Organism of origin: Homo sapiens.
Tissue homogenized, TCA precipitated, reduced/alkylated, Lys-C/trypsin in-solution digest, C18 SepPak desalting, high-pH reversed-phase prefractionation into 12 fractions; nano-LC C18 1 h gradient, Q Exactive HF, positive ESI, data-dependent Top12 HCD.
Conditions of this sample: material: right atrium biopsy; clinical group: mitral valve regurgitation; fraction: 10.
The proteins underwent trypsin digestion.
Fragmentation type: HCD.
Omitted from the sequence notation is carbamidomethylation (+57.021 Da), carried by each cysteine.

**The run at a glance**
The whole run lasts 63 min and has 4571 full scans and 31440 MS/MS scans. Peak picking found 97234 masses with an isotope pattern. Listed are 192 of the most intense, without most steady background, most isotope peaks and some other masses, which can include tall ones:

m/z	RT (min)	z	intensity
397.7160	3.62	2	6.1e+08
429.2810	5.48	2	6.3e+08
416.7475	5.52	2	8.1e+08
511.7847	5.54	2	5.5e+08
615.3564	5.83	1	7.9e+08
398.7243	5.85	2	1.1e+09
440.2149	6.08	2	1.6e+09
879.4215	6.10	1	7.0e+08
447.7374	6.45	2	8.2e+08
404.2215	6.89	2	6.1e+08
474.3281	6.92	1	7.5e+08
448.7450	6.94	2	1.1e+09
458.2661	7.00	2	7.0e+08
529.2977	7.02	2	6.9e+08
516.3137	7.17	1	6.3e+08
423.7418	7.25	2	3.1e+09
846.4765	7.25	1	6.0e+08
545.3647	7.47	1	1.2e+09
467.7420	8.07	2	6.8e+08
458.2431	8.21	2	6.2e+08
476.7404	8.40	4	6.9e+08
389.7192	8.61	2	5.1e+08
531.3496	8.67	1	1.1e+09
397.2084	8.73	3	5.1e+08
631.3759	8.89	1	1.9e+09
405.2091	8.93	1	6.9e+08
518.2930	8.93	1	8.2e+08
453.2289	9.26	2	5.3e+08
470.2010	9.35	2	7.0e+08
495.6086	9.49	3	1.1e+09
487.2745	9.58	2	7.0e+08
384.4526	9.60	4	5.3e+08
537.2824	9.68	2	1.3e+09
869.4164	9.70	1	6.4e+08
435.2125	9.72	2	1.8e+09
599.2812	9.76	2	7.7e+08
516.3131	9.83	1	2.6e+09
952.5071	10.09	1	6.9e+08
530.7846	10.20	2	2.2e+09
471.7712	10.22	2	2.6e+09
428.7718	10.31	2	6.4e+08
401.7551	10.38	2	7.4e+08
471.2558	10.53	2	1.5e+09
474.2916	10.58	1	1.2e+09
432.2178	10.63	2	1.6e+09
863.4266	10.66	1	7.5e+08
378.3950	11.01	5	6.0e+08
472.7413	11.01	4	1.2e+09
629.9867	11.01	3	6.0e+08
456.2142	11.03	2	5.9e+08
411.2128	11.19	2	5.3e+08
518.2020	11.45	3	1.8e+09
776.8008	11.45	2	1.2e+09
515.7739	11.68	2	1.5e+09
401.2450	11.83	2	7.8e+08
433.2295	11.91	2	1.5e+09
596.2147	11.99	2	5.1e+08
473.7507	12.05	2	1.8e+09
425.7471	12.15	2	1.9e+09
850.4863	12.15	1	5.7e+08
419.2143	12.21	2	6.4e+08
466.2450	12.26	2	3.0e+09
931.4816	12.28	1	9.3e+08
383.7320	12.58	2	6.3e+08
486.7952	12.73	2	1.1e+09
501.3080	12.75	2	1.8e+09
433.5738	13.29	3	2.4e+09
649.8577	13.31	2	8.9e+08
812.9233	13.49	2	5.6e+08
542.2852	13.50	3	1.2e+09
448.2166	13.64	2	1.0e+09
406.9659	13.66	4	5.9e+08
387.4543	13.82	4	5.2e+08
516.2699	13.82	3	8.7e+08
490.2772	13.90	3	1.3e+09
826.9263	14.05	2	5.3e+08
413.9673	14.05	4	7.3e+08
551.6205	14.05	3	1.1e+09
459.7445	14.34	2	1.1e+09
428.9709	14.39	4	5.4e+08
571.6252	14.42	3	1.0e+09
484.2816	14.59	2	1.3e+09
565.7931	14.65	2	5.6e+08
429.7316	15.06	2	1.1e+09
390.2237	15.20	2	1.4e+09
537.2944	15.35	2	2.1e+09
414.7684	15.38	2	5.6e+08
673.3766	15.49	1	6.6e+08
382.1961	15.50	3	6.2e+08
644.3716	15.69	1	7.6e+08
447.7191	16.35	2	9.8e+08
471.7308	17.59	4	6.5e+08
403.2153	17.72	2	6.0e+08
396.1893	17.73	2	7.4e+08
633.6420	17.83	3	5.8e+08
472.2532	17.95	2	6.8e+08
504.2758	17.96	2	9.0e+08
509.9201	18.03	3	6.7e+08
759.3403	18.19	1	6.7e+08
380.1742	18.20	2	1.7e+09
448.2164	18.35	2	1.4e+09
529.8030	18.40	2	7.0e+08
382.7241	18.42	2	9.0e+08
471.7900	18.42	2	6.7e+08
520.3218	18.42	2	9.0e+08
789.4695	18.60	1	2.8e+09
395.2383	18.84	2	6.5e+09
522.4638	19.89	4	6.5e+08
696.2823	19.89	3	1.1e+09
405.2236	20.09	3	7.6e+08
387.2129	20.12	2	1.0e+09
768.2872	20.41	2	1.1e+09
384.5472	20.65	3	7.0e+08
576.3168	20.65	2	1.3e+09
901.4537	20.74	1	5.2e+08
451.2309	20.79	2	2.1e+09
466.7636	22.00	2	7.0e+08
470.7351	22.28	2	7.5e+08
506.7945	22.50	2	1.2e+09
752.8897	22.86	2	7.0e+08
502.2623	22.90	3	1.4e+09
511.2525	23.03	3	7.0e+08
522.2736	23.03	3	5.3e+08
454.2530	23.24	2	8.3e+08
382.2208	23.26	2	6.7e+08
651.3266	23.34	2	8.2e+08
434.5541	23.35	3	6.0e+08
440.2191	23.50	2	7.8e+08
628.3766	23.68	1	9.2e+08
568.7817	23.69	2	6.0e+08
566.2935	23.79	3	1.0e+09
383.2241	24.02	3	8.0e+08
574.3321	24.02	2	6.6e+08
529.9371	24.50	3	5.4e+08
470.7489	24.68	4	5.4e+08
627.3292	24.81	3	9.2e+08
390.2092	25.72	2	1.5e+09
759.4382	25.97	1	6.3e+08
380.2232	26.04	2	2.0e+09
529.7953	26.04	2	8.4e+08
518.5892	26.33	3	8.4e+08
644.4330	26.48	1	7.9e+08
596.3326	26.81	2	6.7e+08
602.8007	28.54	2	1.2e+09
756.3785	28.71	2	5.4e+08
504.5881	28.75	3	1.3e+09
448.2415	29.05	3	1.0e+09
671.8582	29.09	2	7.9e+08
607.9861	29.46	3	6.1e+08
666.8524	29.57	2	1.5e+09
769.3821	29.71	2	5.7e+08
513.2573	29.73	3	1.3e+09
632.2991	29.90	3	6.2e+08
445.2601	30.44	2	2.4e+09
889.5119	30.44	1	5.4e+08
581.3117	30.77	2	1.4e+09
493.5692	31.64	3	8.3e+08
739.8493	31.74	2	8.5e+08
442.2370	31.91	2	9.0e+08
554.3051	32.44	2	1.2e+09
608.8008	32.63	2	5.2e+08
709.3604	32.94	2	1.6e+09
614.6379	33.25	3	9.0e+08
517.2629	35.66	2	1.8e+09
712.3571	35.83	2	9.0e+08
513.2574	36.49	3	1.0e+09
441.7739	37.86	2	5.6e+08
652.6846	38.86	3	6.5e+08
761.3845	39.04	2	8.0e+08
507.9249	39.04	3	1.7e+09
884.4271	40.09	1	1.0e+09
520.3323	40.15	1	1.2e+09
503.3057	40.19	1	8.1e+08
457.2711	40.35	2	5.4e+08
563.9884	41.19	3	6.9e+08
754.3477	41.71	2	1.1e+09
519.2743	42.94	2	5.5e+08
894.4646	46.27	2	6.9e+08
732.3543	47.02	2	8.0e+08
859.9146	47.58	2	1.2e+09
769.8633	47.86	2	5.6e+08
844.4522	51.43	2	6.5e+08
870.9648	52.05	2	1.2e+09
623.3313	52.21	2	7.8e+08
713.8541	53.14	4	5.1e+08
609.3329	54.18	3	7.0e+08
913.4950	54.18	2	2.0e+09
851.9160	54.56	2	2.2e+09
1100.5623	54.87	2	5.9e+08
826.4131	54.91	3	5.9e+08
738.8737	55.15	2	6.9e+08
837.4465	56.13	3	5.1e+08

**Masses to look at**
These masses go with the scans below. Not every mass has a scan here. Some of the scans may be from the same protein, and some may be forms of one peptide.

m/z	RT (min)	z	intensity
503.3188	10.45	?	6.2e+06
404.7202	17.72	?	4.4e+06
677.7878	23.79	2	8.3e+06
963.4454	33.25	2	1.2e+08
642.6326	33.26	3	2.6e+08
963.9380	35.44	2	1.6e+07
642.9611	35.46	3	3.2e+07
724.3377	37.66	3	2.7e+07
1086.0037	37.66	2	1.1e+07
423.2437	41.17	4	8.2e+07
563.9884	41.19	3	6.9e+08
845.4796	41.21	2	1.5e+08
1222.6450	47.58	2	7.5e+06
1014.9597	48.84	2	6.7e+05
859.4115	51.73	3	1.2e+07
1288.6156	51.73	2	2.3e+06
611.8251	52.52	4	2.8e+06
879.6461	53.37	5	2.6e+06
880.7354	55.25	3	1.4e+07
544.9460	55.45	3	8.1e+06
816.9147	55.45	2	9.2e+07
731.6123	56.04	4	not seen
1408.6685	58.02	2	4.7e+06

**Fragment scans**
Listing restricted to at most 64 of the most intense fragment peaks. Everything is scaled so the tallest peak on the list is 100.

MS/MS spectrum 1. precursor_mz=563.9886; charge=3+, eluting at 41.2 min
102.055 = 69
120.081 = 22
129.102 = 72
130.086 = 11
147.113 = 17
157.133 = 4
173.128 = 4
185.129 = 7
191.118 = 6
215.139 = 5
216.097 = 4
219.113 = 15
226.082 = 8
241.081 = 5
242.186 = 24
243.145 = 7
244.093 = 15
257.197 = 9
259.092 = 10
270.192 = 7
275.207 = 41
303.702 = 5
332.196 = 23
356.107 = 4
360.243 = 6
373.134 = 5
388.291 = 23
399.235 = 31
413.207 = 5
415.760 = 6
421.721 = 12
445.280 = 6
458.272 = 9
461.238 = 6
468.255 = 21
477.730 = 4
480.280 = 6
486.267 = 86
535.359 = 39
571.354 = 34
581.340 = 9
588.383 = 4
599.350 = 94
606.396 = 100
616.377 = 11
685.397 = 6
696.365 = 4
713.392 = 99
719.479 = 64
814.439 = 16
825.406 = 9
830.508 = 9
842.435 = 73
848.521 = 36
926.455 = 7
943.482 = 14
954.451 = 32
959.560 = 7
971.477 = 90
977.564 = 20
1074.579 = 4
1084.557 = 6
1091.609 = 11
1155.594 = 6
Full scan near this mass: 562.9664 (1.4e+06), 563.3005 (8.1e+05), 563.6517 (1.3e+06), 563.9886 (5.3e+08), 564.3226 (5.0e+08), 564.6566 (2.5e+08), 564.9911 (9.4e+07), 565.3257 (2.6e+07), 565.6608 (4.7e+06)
Best hit: RIESLNEEIAFLKK
Confidence in the match: very high
Source protein: Desmin (DES, P17661)
Fragment annotation:
y1 +K	147.113
y2 +K	275.207
y3 +L	388.291
y4 +F	535.359
y5 +A	606.396
y5++	303.702
y6 +I	719.479
y6++	360.243
y7 +E	848.521
y8 +E	977.564
y9 +N	1091.609
b2 +RI	270.192
b3 +E	399.235
b4 +S	486.267
b5 +L	599.350
b6 +N	713.392
b7 +E	842.435
b7++	421.721
b8 +E	971.477
b9 +I	1084.557
b10 +A	1155.594
y1-H2O	129.102
y1-NH3	130.086
y2-H2O	257.197
y7-H2O	830.508
y7-H2O++	415.760
y8-H2O	959.560
y8-H2O++	480.280
y9-NH3	1074.579
b3-H2O++	191.118
b4-H2O	468.255
b5-H2O	581.340
b6-NH3	696.365
b7-NH3	825.406
b7-NH3++	413.207
b8-NH3	954.451
b8-NH3++	477.730
a4	458.272
a5	571.354
a6	685.397
a7	814.439
a8	943.482
internal IA-CO	157.133
internal IA	185.129
internal NE-CO	216.097
internal AF	219.113
internal NE-H2O	226.082
internal EE-H2O	241.081
internal LK	242.186
internal NE	244.093
internal EE	259.092
internal IAF	332.196
internal NEE	373.134
internal IAFL	445.280
internal EIAF	461.238
imm. E	102.055
imm. F	120.081

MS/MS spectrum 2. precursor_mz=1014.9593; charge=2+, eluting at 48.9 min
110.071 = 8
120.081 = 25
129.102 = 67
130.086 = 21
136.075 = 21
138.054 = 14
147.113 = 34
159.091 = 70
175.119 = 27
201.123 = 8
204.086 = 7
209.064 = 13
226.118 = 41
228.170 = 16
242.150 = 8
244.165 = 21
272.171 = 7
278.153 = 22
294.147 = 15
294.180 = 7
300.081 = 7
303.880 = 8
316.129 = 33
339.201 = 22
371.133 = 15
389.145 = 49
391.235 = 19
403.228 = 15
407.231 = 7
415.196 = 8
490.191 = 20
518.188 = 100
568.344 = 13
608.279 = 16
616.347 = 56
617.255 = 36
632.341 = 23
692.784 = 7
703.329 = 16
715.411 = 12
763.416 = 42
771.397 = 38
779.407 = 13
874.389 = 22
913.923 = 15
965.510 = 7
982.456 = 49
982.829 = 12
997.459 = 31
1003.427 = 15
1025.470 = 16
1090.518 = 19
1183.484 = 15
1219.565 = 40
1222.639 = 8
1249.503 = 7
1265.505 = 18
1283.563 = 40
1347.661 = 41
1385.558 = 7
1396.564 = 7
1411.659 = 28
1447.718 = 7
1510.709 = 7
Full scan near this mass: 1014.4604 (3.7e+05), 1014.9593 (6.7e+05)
Best hit: SDWEVKEEM(ox)DFPQLMK with an M+1 precursor
Confidence in the match: moderate
Other candidates: SDWEVKEEMDFPQLM(ox)K with an M+1 precursor (very low)
Source protein: Eukaryotic translation initiation factor 3 subunit D (EIF3D, O15371)
Fragment annotation (best match):
y1 +K	147.113
y2 +M	278.153
y3 +L	391.235
y5 +PQ	616.347
y6 +F	763.416
y8 +M(ox)D	1025.470
y10 +EE	1283.563
y11 +K	1411.659
b3 +SDW	389.145
b4 +E	518.188
b5 +V	617.255
b7 +KE	874.389
b8 +E	1003.427
b10 +M(ox)D	1265.505
y1-H2O	129.102
y1-NH3	130.086
y9-CH4SO	1090.518
y10-CH4SO	1219.565
y11-CH4SO	1347.661
b3-H2O	371.133
a4	490.191
precursor-CH4SO++	982.456
internal PQ	226.118
internal VK	228.170
internal QL	242.150
internal WE	316.129
internal PQL	339.201
internal WEV	415.196
imm. F	120.081
imm. W	159.091

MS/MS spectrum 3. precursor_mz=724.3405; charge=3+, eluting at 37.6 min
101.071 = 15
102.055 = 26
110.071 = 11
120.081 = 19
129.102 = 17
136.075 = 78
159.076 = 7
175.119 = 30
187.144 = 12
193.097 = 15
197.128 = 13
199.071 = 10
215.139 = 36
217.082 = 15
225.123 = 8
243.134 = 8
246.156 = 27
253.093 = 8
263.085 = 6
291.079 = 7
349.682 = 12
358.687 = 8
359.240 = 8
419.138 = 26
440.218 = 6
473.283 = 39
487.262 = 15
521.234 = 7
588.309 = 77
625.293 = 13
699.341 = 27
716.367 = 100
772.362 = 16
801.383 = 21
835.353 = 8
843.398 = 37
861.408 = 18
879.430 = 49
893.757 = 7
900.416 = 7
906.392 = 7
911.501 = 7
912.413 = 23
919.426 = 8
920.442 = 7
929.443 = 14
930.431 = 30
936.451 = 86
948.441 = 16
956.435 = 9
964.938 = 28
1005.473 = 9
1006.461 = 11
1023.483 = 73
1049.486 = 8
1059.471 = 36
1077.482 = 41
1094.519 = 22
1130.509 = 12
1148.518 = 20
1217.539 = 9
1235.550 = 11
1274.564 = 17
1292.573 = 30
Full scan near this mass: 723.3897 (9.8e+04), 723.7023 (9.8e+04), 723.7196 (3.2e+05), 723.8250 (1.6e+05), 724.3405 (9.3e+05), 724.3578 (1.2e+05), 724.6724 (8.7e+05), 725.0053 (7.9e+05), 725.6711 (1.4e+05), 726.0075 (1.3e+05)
Best hit: ELEDRFASEASGYQDNIAR
Confidence in the match: very high
Source protein: Desmin (DES, P17661)
Fragment annotation:
y1 +R	175.119
y2 +A	246.156
y3 +I	359.240
y4 +N	473.283
y5 +D	588.309
y6 +Q	716.367
y6++	358.687
y7 +Y	879.430
y7++	440.218
y8 +G	936.451
y9 +S	1023.483
y10 +A	1094.519
y16++	900.416
y17++ +E	964.938
b2 +EL	243.134
b7	861.408
b8 +S	948.441
b9 +E	1077.482
b10 +A	1148.518
b11 +S	1235.550
b12 +G	1292.573
y6-NH3	699.341
y6-H2O++	349.682
y8-NH3	919.426
y9-H2O	1005.473
y9-NH3	1006.461
b2-H2O	225.123
b5-H2O	625.293
b6-H2O	772.362
b7-H2O	843.398
b8-H2O	930.431
b9-H2O	1059.471
b10-H2O	1130.509
b11-H2O	1217.539
b12-H2O	1274.564
a1	102.055
a2	215.139
a8	920.442
a9	1049.486
internal AS	159.076
internal SE-H2O	199.071
internal SE	217.082
imm. Q	101.071
imm. F	120.081
imm. Y	136.075

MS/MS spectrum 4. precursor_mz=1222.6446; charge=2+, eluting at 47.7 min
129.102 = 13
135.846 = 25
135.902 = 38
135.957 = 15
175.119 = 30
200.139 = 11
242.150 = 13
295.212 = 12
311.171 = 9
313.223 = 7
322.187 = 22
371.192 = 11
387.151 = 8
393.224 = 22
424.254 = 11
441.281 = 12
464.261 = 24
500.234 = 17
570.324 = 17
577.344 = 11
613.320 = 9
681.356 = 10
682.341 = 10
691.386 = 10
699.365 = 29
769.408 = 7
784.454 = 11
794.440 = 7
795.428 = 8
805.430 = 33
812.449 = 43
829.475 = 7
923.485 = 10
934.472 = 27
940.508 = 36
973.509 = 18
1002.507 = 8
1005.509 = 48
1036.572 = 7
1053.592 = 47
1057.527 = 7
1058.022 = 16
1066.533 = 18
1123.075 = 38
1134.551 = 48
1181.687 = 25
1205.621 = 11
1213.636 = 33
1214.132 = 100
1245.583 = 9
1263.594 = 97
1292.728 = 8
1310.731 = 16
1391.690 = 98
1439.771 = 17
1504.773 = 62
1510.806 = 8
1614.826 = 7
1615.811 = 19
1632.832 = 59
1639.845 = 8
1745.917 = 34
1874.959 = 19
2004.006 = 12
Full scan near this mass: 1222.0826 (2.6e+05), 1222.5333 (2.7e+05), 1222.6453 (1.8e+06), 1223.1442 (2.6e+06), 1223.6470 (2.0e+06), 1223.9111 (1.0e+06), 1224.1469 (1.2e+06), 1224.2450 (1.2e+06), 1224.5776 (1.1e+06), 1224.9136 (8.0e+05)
Best hit: AKLQEEIQLKEEAENNLAAFR
Confidence in the match: very high
Source protein: Desmin (DES, P17661)
Fragment annotation:
y1 +R	175.119
y2 +F	322.187
y3 +A	393.224
y4 +A	464.261
y5 +L	577.344
y6 +N	691.386
y7 +N	805.430
y8 +E	934.472
y9 +A	1005.509
y10 +E	1134.551
y11 +E	1263.594
y12 +K	1391.690
y13 +L	1504.773
y14 +Q	1632.832
y15 +I	1745.917
y16 +E	1874.959
y17 +E	2004.006
y17++	1002.507
y18++ +Q	1066.533
y19++ +L	1123.075
b2 +AK	200.139
b3 +L	313.223
b4 +Q	441.281
b5 +E	570.324
b6 +E	699.365
b7 +I	812.449
b8 +Q	940.508
b9 +L	1053.592
b10 +K	1181.687
b11 +E	1310.731
b12 +E	1439.771
b13 +A	1510.806
b14 +E	1639.845
y11-H2O	1245.583
y14-H2O	1614.826
y14-NH3	1615.811
y18-H2O++	1057.527
y18-NH3++	1058.022
b3-H2O	295.212
b4-NH3	424.254
b6-H2O	681.356
b6-NH3	682.341
b7-H2O	794.440
b7-NH3	795.428
b8-NH3	923.485
b9-NH3	1036.572
b11-H2O	1292.728
a7	784.454
precursor-H2O++	1213.636
precursor-NH3++	1214.132
internal LQ	242.150
internal LQE	371.192
internal QEE	387.151
internal LQEE	500.234

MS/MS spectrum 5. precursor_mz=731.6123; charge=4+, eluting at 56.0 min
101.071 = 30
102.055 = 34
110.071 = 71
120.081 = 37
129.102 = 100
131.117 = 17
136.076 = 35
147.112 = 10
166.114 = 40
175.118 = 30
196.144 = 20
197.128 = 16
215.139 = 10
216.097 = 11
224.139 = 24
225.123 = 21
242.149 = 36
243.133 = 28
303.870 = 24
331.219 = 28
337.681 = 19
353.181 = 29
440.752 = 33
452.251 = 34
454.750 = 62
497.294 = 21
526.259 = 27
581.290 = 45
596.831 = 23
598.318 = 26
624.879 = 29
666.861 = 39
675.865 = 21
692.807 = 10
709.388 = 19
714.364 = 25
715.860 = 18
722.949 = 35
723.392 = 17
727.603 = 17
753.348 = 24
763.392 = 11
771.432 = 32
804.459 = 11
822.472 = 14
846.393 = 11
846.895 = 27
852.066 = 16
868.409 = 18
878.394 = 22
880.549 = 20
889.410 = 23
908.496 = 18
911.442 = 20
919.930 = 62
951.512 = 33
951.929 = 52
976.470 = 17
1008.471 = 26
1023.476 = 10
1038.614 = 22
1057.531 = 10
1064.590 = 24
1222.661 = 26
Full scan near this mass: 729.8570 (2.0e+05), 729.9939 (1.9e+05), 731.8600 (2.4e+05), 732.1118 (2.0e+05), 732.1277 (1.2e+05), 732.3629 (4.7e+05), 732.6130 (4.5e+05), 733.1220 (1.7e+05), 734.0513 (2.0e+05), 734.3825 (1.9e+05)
Best hit: KLQSLSNHLFEELAM(ox)DVYDEVDRR
Confidence in the match: high
Source protein: ARF GTPase-activating protein GIT2 (GIT2, Q14161)
Fragment annotation:
y1 +R	175.118
y2 +R	331.219
y2++	166.114
y5++ +EVD	337.681
y8++ +VYD	526.259
y11++ +AM(ox)D	692.807
y14++ +EEL	878.394
y15++ +F	951.929
y16++ +L	1008.471
y21+++	852.066
b7	771.432
b8 +H	908.496
b8++	454.750
y14-CH4SO++	846.393
y15-CH4SO++	919.930
y16-CH4SO++	976.470
imm. Q	101.071
imm. E	102.055
imm. H	110.071
imm. F	120.081
imm. Y	136.076

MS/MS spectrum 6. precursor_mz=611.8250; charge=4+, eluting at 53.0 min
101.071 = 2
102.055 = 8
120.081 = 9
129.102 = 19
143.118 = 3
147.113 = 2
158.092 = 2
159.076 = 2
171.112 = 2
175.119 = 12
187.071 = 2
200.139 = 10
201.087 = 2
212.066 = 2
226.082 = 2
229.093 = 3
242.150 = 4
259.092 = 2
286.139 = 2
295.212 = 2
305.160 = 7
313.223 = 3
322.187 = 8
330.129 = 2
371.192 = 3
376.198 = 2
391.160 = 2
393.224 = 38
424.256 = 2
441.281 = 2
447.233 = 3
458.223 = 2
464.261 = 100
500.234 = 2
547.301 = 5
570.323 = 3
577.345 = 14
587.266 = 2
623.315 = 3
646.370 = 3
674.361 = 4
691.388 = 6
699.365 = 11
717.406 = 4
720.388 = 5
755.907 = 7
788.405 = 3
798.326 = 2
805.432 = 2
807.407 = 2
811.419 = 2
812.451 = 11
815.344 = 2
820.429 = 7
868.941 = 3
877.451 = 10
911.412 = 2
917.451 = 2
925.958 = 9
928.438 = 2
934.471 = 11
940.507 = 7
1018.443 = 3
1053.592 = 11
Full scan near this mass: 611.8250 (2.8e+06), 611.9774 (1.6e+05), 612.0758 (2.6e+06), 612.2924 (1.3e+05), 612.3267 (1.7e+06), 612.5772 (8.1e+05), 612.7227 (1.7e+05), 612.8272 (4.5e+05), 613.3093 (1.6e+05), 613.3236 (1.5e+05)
Same neutral mass as scan 4, at another charge, but 5 min later. Recurring here: that scan's y1, y2, y3, y4, y5, y6, y7 and y8.
Best hit: AKLQEEIQLKEEAENNLAAFR
Confidence in the match: very high
Source protein: Desmin (DES, P17661)
Fragment annotation:
y1 +R	175.119
y2 +F	322.187
y3 +A	393.224
y4 +A	464.261
y5 +L	577.345
y6 +N	691.388
y7 +N	805.432
y8 +E	934.471
b2 +AK	200.139
b3 +L	313.223
b4 +Q	441.281
b5 +E	570.323
b6 +E	699.365
b7 +I	812.451
b8 +Q	940.507
b9 +L	1053.592
b12++ +KEE	720.388
b13++ +A	755.907
b14++ +E	820.429
b15++ +N	877.451
b16+++ +N	623.315
y1-NH3	158.092
y2-NH3	305.160
y3-NH3	376.198
y4-NH3	447.233
y6-NH3	674.361
y7-NH3	788.405
y8-NH3	917.451
b3-H2O	295.212
b4-NH3	424.256
b14-H2O++	811.419
b15-NH3++	868.941
b16-NH3++	925.958
internal EA	201.087
internal NN	229.093
internal LQ	242.150
internal EE	259.092
internal EEA	330.129
internal LQE	371.192
internal KEEA	458.223
internal LQEE	500.234
imm. Q	101.071
imm. E	102.055
imm. F	120.081

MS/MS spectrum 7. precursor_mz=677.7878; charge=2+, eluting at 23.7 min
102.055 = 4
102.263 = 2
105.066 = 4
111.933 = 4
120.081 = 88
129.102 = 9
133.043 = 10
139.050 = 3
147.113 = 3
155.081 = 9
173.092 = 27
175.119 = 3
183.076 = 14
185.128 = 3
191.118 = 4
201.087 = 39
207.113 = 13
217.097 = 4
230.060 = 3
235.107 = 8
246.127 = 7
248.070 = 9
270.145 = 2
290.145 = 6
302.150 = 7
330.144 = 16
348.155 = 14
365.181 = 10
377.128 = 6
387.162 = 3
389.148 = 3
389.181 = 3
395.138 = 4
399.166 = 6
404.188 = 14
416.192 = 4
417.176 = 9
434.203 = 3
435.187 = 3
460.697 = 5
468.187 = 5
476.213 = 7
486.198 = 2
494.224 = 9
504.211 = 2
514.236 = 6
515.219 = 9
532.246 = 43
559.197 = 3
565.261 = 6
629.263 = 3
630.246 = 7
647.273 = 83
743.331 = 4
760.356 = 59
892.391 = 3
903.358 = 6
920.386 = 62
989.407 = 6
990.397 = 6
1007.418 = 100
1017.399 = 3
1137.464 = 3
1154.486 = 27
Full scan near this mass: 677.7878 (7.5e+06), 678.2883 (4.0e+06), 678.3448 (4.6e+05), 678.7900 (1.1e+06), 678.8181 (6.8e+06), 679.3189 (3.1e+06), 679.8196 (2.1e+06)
Best hit: EAFSCIDQNRD
Confidence in the match: very high
Source protein: Myosin regulatory light chain 2, atrial isoform (MYL7, Q01449)
Fragment annotation:
y2 +RD	290.145
y3 +N	404.188
y4 +Q	532.246
y5 +D	647.273
y6 +I	760.356
y7 +C	920.386
y7++	460.697
y8 +S	1007.418
y8++	504.211
y9 +F	1154.486
b2 +EA	201.087
b3 +F	348.155
b4 +S	435.187
y3-NH3	387.162
y4-H2O	514.236
y4-NH3	515.219
y5-H2O	629.263
y5-NH3	630.246
y6-NH3	743.331
y7-NH3	903.358
y8-H2O	989.407
y8-NH3	990.397
y9-NH3	1137.464
b2-H2O	183.076
b3-H2O	330.144
b4-H2O	417.176
a1	102.055
a2	173.092
internal FS-CO	207.113
internal FS-H2O	217.097
internal SC-H2O	230.060
internal FS	235.107
internal SC	248.070
internal FSC-H2O	377.128
internal CID	389.148
internal FSC	395.138
imm. F	120.081
imm. C(cam)	133.043

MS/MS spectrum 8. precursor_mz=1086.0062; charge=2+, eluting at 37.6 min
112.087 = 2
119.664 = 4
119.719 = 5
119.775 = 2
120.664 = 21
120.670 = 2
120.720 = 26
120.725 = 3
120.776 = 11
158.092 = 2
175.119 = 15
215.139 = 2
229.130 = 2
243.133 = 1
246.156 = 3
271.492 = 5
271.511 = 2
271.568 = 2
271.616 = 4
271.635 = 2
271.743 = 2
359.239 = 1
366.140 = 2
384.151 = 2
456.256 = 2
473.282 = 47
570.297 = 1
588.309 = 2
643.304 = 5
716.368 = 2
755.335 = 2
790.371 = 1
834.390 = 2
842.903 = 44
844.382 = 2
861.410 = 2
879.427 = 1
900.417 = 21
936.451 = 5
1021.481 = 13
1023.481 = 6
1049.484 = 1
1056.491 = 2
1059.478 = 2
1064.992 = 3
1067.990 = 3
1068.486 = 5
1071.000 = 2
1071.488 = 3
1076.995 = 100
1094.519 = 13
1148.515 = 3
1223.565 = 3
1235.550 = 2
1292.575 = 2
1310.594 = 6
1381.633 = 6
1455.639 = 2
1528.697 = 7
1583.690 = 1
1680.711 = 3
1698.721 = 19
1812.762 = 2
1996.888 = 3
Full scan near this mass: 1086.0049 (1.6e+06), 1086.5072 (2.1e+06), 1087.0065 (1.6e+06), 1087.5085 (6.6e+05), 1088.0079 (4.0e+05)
Same neutral mass as scan 3, in a different charge state and at about the same time. Recurring here: that scan's y4, y5, y6, y7, y8, y9, y10 and y16++.
Best hit: ELEDRFASEASGYQDNIAR
Confidence in the match: very high
Source protein: Desmin (DES, P17661)
Fragment annotation:
y1 +R	175.119
y2 +A	246.156
y3 +I	359.239
y4 +N	473.282
y5 +D	588.309
y6 +Q	716.368
y7 +Y	879.427
y8 +G	936.451
y9 +S	1023.481
y10 +A	1094.519
y11 +E	1223.565
y12 +S	1310.594
y13 +A	1381.633
y14 +F	1528.697
y15++ +R	842.903
y16++ +D	900.417
y18++ +LE	1021.481
b2 +EL	243.133
b5 +EDR	643.304
b6 +F	790.371
b7 +A	861.410
b10 +SEA	1148.515
b11 +S	1235.550
b12 +G	1292.575
b13 +Y	1455.639
b14 +Q	1583.690
b15 +D	1698.721
b16 +N	1812.762
b18 +IA	1996.888
y1-NH3	158.092
y2-NH3	229.130
y4-NH3	456.256
y5-H2O	570.297
y15-NH3++	834.390
b7-NH3	844.382
b9-H2O	1059.478
b15-H2O	1680.711
a2	215.139
precursor-H2O++	1076.995
imm. R-NH3	112.087

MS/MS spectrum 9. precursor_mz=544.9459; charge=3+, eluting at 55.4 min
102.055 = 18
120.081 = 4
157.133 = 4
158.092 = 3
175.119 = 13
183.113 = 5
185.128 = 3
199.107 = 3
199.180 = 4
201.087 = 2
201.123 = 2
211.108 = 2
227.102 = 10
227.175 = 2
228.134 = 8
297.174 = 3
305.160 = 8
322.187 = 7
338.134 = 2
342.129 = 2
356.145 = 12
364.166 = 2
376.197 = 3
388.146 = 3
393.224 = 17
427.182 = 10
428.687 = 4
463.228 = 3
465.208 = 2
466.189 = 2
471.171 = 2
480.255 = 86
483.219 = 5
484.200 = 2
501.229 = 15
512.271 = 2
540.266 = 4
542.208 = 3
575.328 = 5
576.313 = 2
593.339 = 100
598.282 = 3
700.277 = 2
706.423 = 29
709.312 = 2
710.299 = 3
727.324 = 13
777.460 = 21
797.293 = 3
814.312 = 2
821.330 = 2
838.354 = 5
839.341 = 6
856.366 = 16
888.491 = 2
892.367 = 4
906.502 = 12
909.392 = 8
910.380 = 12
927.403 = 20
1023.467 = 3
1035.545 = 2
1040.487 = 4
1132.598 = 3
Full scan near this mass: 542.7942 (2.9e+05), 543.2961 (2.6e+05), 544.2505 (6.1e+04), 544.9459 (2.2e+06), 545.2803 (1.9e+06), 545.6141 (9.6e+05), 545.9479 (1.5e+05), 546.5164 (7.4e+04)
Best hit: LNGTDPEEAILSAFR
Confidence in the match: very high
Source protein: Myosin regulatory light chain 2, atrial isoform (MYL7, Q01449)
Fragment annotation:
y1 +R	175.119
y2 +F	322.187
y3 +A	393.224
y4 +S	480.255
y5 +L	593.339
y5++	297.174
y6 +I	706.423
y7 +A	777.460
y8 +E	906.502
y9 +E	1035.545
y10 +P	1132.598
b2 +LN	228.134
b5 +GTD	501.229
b6 +P	598.282
b7 +E	727.324
b8 +E	856.366
b9 +A	927.403
b10 +I	1040.487
y1-NH3	158.092
y2-NH3	305.160
y3-NH3	376.197
y4-NH3	463.228
y5-H2O	575.328
y5-NH3	576.313
y8-H2O	888.491
b2-NH3	211.108
b5-H2O	483.219
b5-NH3	484.200
b7-H2O	709.312
b7-NH3	710.299
b8-H2O	838.354
b8-NH3	839.341
b9-H2O	909.392
b9-NH3	910.380
b10-NH3	1023.467
internal AI-CO	157.133
internal LS-H2O	183.113
internal AI	185.128
internal PE-CO	199.107
internal IL-CO	199.180
internal EA	201.087
internal LS	201.123
internal PE	227.102
internal IL	227.175
internal PEE-H2O	338.134
internal DPE	342.129
internal PEE	356.145
internal NGTD	388.146
internal PEEA	427.182
internal DPEE	471.171
internal PEEAI	540.266
imm. E	102.055
imm. F	120.081

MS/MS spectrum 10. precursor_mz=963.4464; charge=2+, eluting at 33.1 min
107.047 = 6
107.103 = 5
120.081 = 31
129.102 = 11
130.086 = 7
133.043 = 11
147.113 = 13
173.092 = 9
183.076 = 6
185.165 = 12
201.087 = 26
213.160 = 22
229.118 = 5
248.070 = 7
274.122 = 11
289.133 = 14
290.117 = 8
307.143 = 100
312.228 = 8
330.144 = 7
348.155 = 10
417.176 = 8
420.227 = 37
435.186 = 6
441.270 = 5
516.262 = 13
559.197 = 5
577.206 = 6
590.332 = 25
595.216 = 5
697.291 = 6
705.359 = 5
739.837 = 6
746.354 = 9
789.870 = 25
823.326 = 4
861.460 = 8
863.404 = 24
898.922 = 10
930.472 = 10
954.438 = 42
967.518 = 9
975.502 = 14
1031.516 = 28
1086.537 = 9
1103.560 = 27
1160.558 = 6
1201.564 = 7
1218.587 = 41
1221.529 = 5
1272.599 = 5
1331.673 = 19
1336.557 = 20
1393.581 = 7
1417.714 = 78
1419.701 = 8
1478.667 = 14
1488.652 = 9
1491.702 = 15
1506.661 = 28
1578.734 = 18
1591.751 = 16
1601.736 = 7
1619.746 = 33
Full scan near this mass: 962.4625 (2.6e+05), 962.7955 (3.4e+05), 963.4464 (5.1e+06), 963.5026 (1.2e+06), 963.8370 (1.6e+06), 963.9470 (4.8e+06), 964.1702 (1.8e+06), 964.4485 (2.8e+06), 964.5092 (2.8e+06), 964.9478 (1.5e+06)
Compared with scan 7, this peptide measures about 571.32 Da heavier. Shared peaks include that scan's b2, b3 and b4. Shifted by that mass: scan 7's y2 to 861.460 (y7 here), y3 to 975.502 (y8 here), y4 to 1103.560 (y9 here), y5 to 1218.587 (y10 here), y6 to 1331.673 (y11 here).
Best hit: EAFSCIDQNRDGIICK
Confidence in the match: very high
Source protein: Myosin regulatory light chain 2, atrial isoform (MYL7, Q01449)
Fragment annotation:
y1 +K	147.113
y2 +C	307.143
y3 +I	420.227
y5 +GI	590.332
y6 +D	705.359
y7 +R	861.460
y8 +N	975.502
y9 +Q	1103.560
y10 +D	1218.587
y11 +I	1331.673
y12 +C	1491.702
y12++	746.354
y13 +S	1578.734
y13++	789.870
y14++ +F	863.404
y15++ +A	898.922
b2 +EA	201.087
b3 +F	348.155
b4 +S	435.186
b5 +C	595.216
b7 +ID	823.326
b10 +QNR	1221.529
b11 +D	1336.557
b12 +G	1393.581
b12++	697.291
b13 +I	1506.661
b14 +I	1619.746
y1-H2O	129.102
y1-NH3	130.086
y2-H2O	289.133
y2-NH3	290.117
y9-NH3	1086.537
y10-NH3	1201.564
b2-H2O	183.076
b3-H2O	330.144
b4-H2O	417.176
b5-H2O	577.206
b13-H2O	1488.652
b14-H2O	1601.736
a2	173.092
a13	1478.667
a14	1591.751
precursor-H2O++	954.438
internal ID	229.118
internal SC	248.070
internal CI	274.122
imm. F	120.081
imm. C(cam)	133.043

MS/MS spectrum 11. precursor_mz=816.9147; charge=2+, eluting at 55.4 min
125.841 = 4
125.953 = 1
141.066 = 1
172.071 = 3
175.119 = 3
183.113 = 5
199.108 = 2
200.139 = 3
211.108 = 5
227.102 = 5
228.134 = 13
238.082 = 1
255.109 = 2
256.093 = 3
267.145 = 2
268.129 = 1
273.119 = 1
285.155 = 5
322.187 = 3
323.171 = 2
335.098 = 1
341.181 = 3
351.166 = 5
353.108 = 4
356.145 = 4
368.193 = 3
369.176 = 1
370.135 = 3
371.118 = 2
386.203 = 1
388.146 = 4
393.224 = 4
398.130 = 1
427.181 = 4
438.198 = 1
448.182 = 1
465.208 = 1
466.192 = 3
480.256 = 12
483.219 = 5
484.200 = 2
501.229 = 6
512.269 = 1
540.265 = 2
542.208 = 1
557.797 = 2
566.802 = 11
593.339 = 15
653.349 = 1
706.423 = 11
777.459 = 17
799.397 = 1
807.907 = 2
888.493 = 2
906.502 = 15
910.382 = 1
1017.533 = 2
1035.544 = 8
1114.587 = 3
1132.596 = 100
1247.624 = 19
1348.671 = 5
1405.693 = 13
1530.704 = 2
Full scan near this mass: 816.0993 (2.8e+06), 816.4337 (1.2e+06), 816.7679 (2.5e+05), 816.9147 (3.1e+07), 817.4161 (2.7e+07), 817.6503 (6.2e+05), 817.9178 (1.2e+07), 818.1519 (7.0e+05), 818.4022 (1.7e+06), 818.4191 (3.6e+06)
Same neutral mass as scan 9, at another charge and at about the same time. The peaks in common include scan 9's y3, y4, y5, y6, y7, y8, y9 and y10.
Best hit: LNGTDPEEAILSAFR
Confidence in the match: very high
Source protein: Myosin regulatory light chain 2, atrial isoform (MYL7, Q01449)
Fragment annotation:
y1 +R	175.119
y2 +F	322.187
y3 +A	393.224
y4 +S	480.256
y5 +L	593.339
y6 +I	706.423
y7 +A	777.459
y8 +E	906.502
y9 +E	1035.544
y10 +P	1132.596
y10++	566.802
y11 +D	1247.624
y12 +T	1348.671
y13 +G	1405.693
b2 +LN	228.134
b3 +G	285.155
b4 +T	386.203
b5 +D	501.229
y8-H2O	888.493
y9-H2O	1017.533
y10-H2O	1114.587
y10-H2O++	557.797
b2-NH3	211.108
b3-H2O	267.145
b3-NH3	268.129
b4-H2O	368.193
b4-NH3	369.176
b5-H2O	483.219
b5-NH3	484.200
b9-NH3	910.382
a2	200.139
precursor-H2O++	807.907
internal NG	172.071
internal PE-CO	199.108
internal PE	227.102
internal NGT-H2O	255.109
internal NGT	273.119
internal PEE	356.145
internal NGTD	388.146
internal PEEA	427.181
internal PEEAI	540.265
internal PEEAIL	653.349

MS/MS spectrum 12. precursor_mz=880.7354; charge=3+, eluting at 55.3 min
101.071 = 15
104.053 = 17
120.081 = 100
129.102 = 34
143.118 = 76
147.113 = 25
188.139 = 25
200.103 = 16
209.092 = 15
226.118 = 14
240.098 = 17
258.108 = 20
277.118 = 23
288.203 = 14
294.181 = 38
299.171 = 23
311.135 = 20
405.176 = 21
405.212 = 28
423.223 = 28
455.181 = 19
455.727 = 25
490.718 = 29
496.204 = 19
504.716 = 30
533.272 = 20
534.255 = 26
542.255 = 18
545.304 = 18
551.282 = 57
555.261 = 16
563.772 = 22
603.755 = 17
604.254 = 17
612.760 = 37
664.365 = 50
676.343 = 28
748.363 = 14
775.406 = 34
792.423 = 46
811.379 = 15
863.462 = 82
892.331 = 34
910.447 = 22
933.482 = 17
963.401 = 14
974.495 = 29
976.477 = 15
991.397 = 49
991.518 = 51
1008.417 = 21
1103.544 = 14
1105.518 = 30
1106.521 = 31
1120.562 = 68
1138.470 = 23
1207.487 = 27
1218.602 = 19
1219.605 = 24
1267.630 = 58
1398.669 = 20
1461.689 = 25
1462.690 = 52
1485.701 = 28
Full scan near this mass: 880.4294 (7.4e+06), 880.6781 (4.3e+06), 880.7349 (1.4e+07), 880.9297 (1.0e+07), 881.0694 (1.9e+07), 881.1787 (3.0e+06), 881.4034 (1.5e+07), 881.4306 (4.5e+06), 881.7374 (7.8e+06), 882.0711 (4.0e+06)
Best hit: QAQRGS(ph)SNVFSMFEQAQIQEFK
Confidence in the match: moderate
Other candidates: QAQRGSS(ph)NVFSMFEQAQIQEFK (very low)
Source protein: Myosin regulatory light chain 2, atrial isoform (MYL7, Q01449)
Fragment annotation (best match):
y1 +K	147.113
y2 +F	294.181
y3 +E	423.223
y4 +Q	551.282
y5 +I	664.365
y6 +Q	792.423
y7 +A	863.462
y8 +Q	991.518
y9 +E	1120.562
y10 +F	1267.630
y11 +M	1398.669
y12 +S	1485.701
b2 +QA	200.103
b8++	455.181
b9 +V	1008.417
b9++	504.716
y1-H2O	129.102
y3-H2O	405.212
y4-H2O	533.272
y4-NH3	534.255
y8-NH3	974.495
y9-NH3	1103.544
b3-NH3	311.135
b8-H3PO4	811.379
b8-NH3	892.331
b9-H3PO4	910.447
b9-NH3	991.397
b9-H3PO4++	455.727
b9-NH3++	496.204
b10-NH3	1138.470
b11-H2O++	612.760
a1	101.071
internal EQ-H2O	240.098
internal EQ	258.108
internal FE	277.118
internal FEQ	405.176
imm. M	104.053
imm. F	120.081

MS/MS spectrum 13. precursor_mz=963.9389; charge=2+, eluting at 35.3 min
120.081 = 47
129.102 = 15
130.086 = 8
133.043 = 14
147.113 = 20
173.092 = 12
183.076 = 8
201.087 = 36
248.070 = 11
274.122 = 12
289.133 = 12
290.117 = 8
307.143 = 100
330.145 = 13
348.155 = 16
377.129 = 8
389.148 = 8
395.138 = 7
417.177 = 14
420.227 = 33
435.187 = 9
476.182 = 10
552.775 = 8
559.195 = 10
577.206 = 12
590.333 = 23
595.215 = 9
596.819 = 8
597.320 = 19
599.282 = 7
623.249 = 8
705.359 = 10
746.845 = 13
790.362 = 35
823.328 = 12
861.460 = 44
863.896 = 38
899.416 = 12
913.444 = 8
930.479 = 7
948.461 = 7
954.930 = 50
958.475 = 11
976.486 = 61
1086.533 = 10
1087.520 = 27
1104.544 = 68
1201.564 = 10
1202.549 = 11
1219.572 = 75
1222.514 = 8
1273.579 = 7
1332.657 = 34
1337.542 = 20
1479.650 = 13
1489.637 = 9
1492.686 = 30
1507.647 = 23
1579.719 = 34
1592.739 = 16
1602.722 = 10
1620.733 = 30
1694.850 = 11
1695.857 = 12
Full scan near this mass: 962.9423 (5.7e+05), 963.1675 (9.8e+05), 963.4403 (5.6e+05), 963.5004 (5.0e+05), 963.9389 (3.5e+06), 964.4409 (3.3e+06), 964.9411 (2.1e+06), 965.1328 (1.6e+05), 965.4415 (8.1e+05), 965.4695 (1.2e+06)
Against scan 10, this peptide measures about 0.98 Da heavier. Shared peaks include that scan's b5, b7, y1, y2, y3, y5, y6 and y7. Moved by the same mass: scan 10's b10 to 1222.514, b11 to 1337.542, b13 to 1507.647, b14 to 1620.733, y8 to 976.486.
Best hit: EAFSCIDQN(deam)RDGIICK
Confidence in the match: very high
Source protein: Myosin regulatory light chain 2, atrial isoform (MYL7, Q01449)
Fragment annotation:
y1 +K	147.113
y2 +C	307.143
y3 +I	420.227
y5 +GI	590.333
y6 +D	705.359
y7 +R	861.460
y8 +N(deam)	976.486
y9 +Q	1104.544
y9++	552.775
y10 +D	1219.572
y11 +I	1332.657
y12 +C	1492.686
y12++	746.845
y13 +S	1579.719
y13++	790.362
y14++ +F	863.896
y15++ +A	899.416
b2 +EA	201.087
b3 +F	348.155
b4 +S	435.187
b5 +C	595.215
b7 +ID	823.328
b10 +QN(deam)R	1222.514
b11 +D	1337.542
b13 +GI	1507.647
b14 +I	1620.733
y1-H2O	129.102
y1-NH3	130.086
y2-H2O	289.133
y2-NH3	290.117
y8-H2O	958.475
y9-H2O	1086.533
y9-NH3	1087.520
y10-H2O	1201.564
y10-NH3	1202.549
b2-H2O	183.076
b3-H2O	330.145
b4-H2O	417.177
b5-H2O	577.206
b13-H2O	1489.637
b14-H2O	1602.722
a2	173.092
a13	1479.650
a14	1592.739
precursor-H2O++	954.930
internal SC	248.070
internal CI	274.122
internal FSC-H2O	377.129
internal CID	389.148
internal FSC	395.138
internal SCID	476.182
imm. F	120.081
imm. C(cam)	133.043

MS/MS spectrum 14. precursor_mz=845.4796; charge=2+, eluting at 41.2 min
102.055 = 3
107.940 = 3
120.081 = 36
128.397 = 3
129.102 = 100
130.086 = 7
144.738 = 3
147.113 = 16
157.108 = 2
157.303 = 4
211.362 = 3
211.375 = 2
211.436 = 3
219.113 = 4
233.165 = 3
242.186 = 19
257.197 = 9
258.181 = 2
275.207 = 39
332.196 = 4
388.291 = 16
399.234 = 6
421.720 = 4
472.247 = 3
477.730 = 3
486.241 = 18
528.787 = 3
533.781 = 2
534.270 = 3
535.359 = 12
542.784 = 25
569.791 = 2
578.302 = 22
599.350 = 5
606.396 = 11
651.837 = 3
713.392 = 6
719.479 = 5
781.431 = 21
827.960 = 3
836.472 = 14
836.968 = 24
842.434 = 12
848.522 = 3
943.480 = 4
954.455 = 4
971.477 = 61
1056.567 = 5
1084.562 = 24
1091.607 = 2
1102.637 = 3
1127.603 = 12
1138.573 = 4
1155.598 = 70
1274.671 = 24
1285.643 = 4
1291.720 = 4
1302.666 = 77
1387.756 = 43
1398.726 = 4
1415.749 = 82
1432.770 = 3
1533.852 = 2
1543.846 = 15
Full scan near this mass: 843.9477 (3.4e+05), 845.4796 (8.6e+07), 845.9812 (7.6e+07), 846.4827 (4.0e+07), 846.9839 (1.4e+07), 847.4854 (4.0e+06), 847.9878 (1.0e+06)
The same neutral mass as scan 1, in a different charge state and at about the same time. Shared peaks include scan 1's y1, y2, y3, y4, y5, y6, y7 and y9.
Best hit: RIESLNEEIAFLKK
Confidence in the match: very high
Source protein: Desmin (DES, P17661)
Fragment annotation:
y1 +K	147.113
y2 +K	275.207
y3 +L	388.291
y4 +F	535.359
y5 +A	606.396
y6 +I	719.479
y7 +E	848.522
y9 +NE	1091.607
y11 +SL	1291.720
y13 +IE	1533.852
b3 +RIE	399.234
b5 +SL	599.350
b6 +N	713.392
b7 +E	842.434
b7++	421.720
b8 +E	971.477
b8++	486.241
b9 +I	1084.562
b9++	542.784
b10 +A	1155.598
b10++	578.302
b11 +F	1302.666
b11++	651.837
b12 +L	1415.749
b13 +K	1543.846
y1-H2O	129.102
y1-NH3	130.086
y2-H2O	257.197
y2-NH3	258.181
b8-NH3	954.455
b8-NH3++	477.730
b9-H2O++	533.781
b9-NH3++	534.270
b10-NH3	1138.573
b10-NH3++	569.791
b11-NH3	1285.643
b12-NH3	1398.726
a8	943.480
a9	1056.567
a10	1127.603
a11	1274.671
a12	1387.756
precursor-H2O++	836.472
precursor-NH3++	836.968
internal AF	219.113
internal LK	242.186
internal IAF	332.196
imm. E	102.055
imm. F	120.081

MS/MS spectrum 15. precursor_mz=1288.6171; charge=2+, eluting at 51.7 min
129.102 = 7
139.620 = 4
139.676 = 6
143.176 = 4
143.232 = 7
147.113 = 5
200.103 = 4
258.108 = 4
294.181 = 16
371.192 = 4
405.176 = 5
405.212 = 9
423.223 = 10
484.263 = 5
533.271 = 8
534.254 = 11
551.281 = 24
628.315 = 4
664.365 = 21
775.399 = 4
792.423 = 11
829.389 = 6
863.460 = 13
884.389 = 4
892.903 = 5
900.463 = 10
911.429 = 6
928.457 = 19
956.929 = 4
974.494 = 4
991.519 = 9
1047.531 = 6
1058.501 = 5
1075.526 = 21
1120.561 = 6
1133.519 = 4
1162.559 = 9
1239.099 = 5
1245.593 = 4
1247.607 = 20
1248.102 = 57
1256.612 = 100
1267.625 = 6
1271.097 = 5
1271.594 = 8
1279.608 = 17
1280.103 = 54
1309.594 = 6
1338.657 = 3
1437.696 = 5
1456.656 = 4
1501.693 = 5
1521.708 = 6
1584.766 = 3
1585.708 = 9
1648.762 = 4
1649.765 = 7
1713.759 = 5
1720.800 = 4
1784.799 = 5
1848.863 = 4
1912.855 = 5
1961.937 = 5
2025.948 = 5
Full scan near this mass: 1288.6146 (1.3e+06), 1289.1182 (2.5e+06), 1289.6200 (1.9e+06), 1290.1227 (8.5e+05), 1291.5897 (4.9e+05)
Best hit: QAQRGSSNVFSM(ox)FEQAQIQEFK
Confidence in the match: high
Source protein: Myosin regulatory light chain 2, atrial isoform (MYL7, Q01449)
Fragment annotation:
y1 +K	147.113
y2 +F	294.181
y3 +E	423.223
y4 +Q	551.281
y5 +I	664.365
y6 +Q	792.423
y7 +A	863.460
y8 +Q	991.519
y9 +E	1120.561
y10 +F	1267.625
y12 +SM(ox)	1501.693
y13 +F	1648.762
b2 +QA	200.103
b4 +QR	484.263
b6 +GS	628.315
b8 +SN	829.389
b9 +V	928.457
b10 +F	1075.526
b11 +S	1162.559
b12 +M(ox)	1309.594
b13 +F	1456.656
b14 +E	1585.708
b15 +Q	1713.759
b16 +A	1784.799
b16++	892.903
b17 +Q	1912.855
b17++	956.929
b18 +I	2025.948
y1-H2O	129.102
y3-H2O	405.212
y4-H2O	533.271
y4-NH3	534.254
y6-NH3	775.399
y8-NH3	974.494
y12-CH4SO	1437.696
y13-CH4SO	1584.766
b9-NH3	911.429
b10-NH3	1058.501
b12-CH4SO	1245.593
b14-CH4SO	1521.708
b15-CH4SO	1649.765
b16-CH4SO	1720.800
b16-NH3++	884.389
b17-CH4SO	1848.863
b18-CH4SO	1961.937
b20-NH3++	1133.519
a9	900.463
a10	1047.531
precursor-CH4SO++	1256.612
precursor-H2O++	1279.608
precursor-NH3++	1280.103
internal EQ	258.108
internal IQE	371.192
internal FEQ	405.176

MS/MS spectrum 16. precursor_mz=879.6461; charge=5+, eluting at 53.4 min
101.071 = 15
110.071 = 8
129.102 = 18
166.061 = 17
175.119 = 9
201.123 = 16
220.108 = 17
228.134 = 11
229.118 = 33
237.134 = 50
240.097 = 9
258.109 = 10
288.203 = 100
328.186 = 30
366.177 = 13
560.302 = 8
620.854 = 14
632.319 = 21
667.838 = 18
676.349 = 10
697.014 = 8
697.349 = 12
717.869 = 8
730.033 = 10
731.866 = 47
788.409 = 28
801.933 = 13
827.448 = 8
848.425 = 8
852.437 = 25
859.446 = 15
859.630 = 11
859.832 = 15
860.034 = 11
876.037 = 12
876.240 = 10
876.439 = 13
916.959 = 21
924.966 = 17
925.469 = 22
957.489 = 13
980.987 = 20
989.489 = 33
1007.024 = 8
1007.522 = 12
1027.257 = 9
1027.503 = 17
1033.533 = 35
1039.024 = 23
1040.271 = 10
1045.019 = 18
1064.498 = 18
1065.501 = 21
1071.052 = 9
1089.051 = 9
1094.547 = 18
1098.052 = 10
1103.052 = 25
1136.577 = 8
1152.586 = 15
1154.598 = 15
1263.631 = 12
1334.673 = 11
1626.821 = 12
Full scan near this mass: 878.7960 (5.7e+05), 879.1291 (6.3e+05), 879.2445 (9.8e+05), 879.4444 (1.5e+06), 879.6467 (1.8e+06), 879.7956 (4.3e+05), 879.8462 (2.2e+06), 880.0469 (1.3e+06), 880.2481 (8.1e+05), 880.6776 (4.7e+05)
Best hit: VHEEEIRELQAQLQEQQVQVEMDM(ox)SKPDLTAALRDIR with an M+2 precursor
Confidence in the match: very high
Source protein: Desmin (DES, P17661)
Fragment annotation:
y1 +R	175.119
y2 +I	288.203
y11++	620.854
y14++ +M(ox)SK	801.933
y15++ +D	859.446
y16++ +M	924.966
y17++ +E	989.489
y18++ +V	1039.024
y19++ +Q	1103.052
y20++ +V	1152.586
b2 +VH	237.134
b3 +E	366.177
b10	1263.631
b10++	632.319
b11 +A	1334.673
b11++	667.838
b12++ +Q	731.866
b13++ +L	788.409
b14++ +Q	852.437
b15++ +E	916.959
b16++ +Q	980.987
b17++ +Q	1045.019
b17+++	697.014
b18++ +V	1094.547
b18+++	730.033
y15-CH4SO++	827.448
y17-CH4SO++	957.489
y18-CH4SO++	1007.024
y19-CH4SO++	1071.052
internal VE-CO	201.123
internal QV	228.134
internal VE	229.118
internal QE-H2O	240.097
internal QE	258.109
imm. Q	101.071
imm. H	110.071
b17+++ M+1	697.349
y16++ M+1	925.469
y18-CH4SO++ M+1	1007.522

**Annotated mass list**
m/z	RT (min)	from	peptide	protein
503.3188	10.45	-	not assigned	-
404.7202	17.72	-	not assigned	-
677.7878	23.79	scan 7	EAFSCIDQNRD	MYL7
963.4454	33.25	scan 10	EAFSCIDQNRDGIICK	MYL7
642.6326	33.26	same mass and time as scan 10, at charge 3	EAFSCIDQNRDGIICK	MYL7
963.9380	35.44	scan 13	EAFSCIDQN(deam)RDGIICK	MYL7
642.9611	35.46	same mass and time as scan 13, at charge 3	EAFSCIDQN(deam)RDGIICK	MYL7
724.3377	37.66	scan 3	ELEDRFASEASGYQDNIAR	DES
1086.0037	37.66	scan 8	ELEDRFASEASGYQDNIAR	DES
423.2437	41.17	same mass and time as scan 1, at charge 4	RIESLNEEIAFLKK	DES
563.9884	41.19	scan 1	RIESLNEEIAFLKK	DES
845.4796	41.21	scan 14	RIESLNEEIAFLKK	DES
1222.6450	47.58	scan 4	AKLQEEIQLKEEAENNLAAFR	DES
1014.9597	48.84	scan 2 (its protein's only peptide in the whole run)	SDWEVKEEM(ox)DFPQLMK with an M+1 precursor (site uncertain)	EIF3D (rests on one peptide)
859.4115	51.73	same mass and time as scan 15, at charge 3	QAQRGSSNVFSM(ox)FEQAQIQEFK	MYL7
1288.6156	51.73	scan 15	QAQRGSSNVFSM(ox)FEQAQIQEFK	MYL7
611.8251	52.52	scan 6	AKLQEEIQLKEEAENNLAAFR	DES
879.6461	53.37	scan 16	VHEEEIRELQAQLQEQQVQVEMDM(ox)SKPDLTAALRDIR with an M+2 precursor	DES
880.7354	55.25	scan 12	QAQRGS(ph)SNVFSMFEQAQIQEFK (site uncertain)	MYL7
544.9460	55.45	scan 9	LNGTDPEEAILSAFR	MYL7
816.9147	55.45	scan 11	LNGTDPEEAILSAFR	MYL7
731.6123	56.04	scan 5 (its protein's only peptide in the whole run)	KLQSLSNHLFEELAM(ox)DVYDEVDRR	GIT2 (rests on one peptide)
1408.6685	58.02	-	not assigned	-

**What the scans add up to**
- Scans 1, 3, 4, 6, 8, 14 and 16: 4 peptides of Desmin (DES, P17661). These scans cover residues 192-212, 228-278 and 351-369 of its 470 residues.
- Scans 7, 9, 10, 11, 12, 13 and 15: 4 peptides of Myosin regulatory light chain 2, atrial isoform (MYL7, Q01449). These scans cover residues 17-54 and 98-112 of its 175 residues.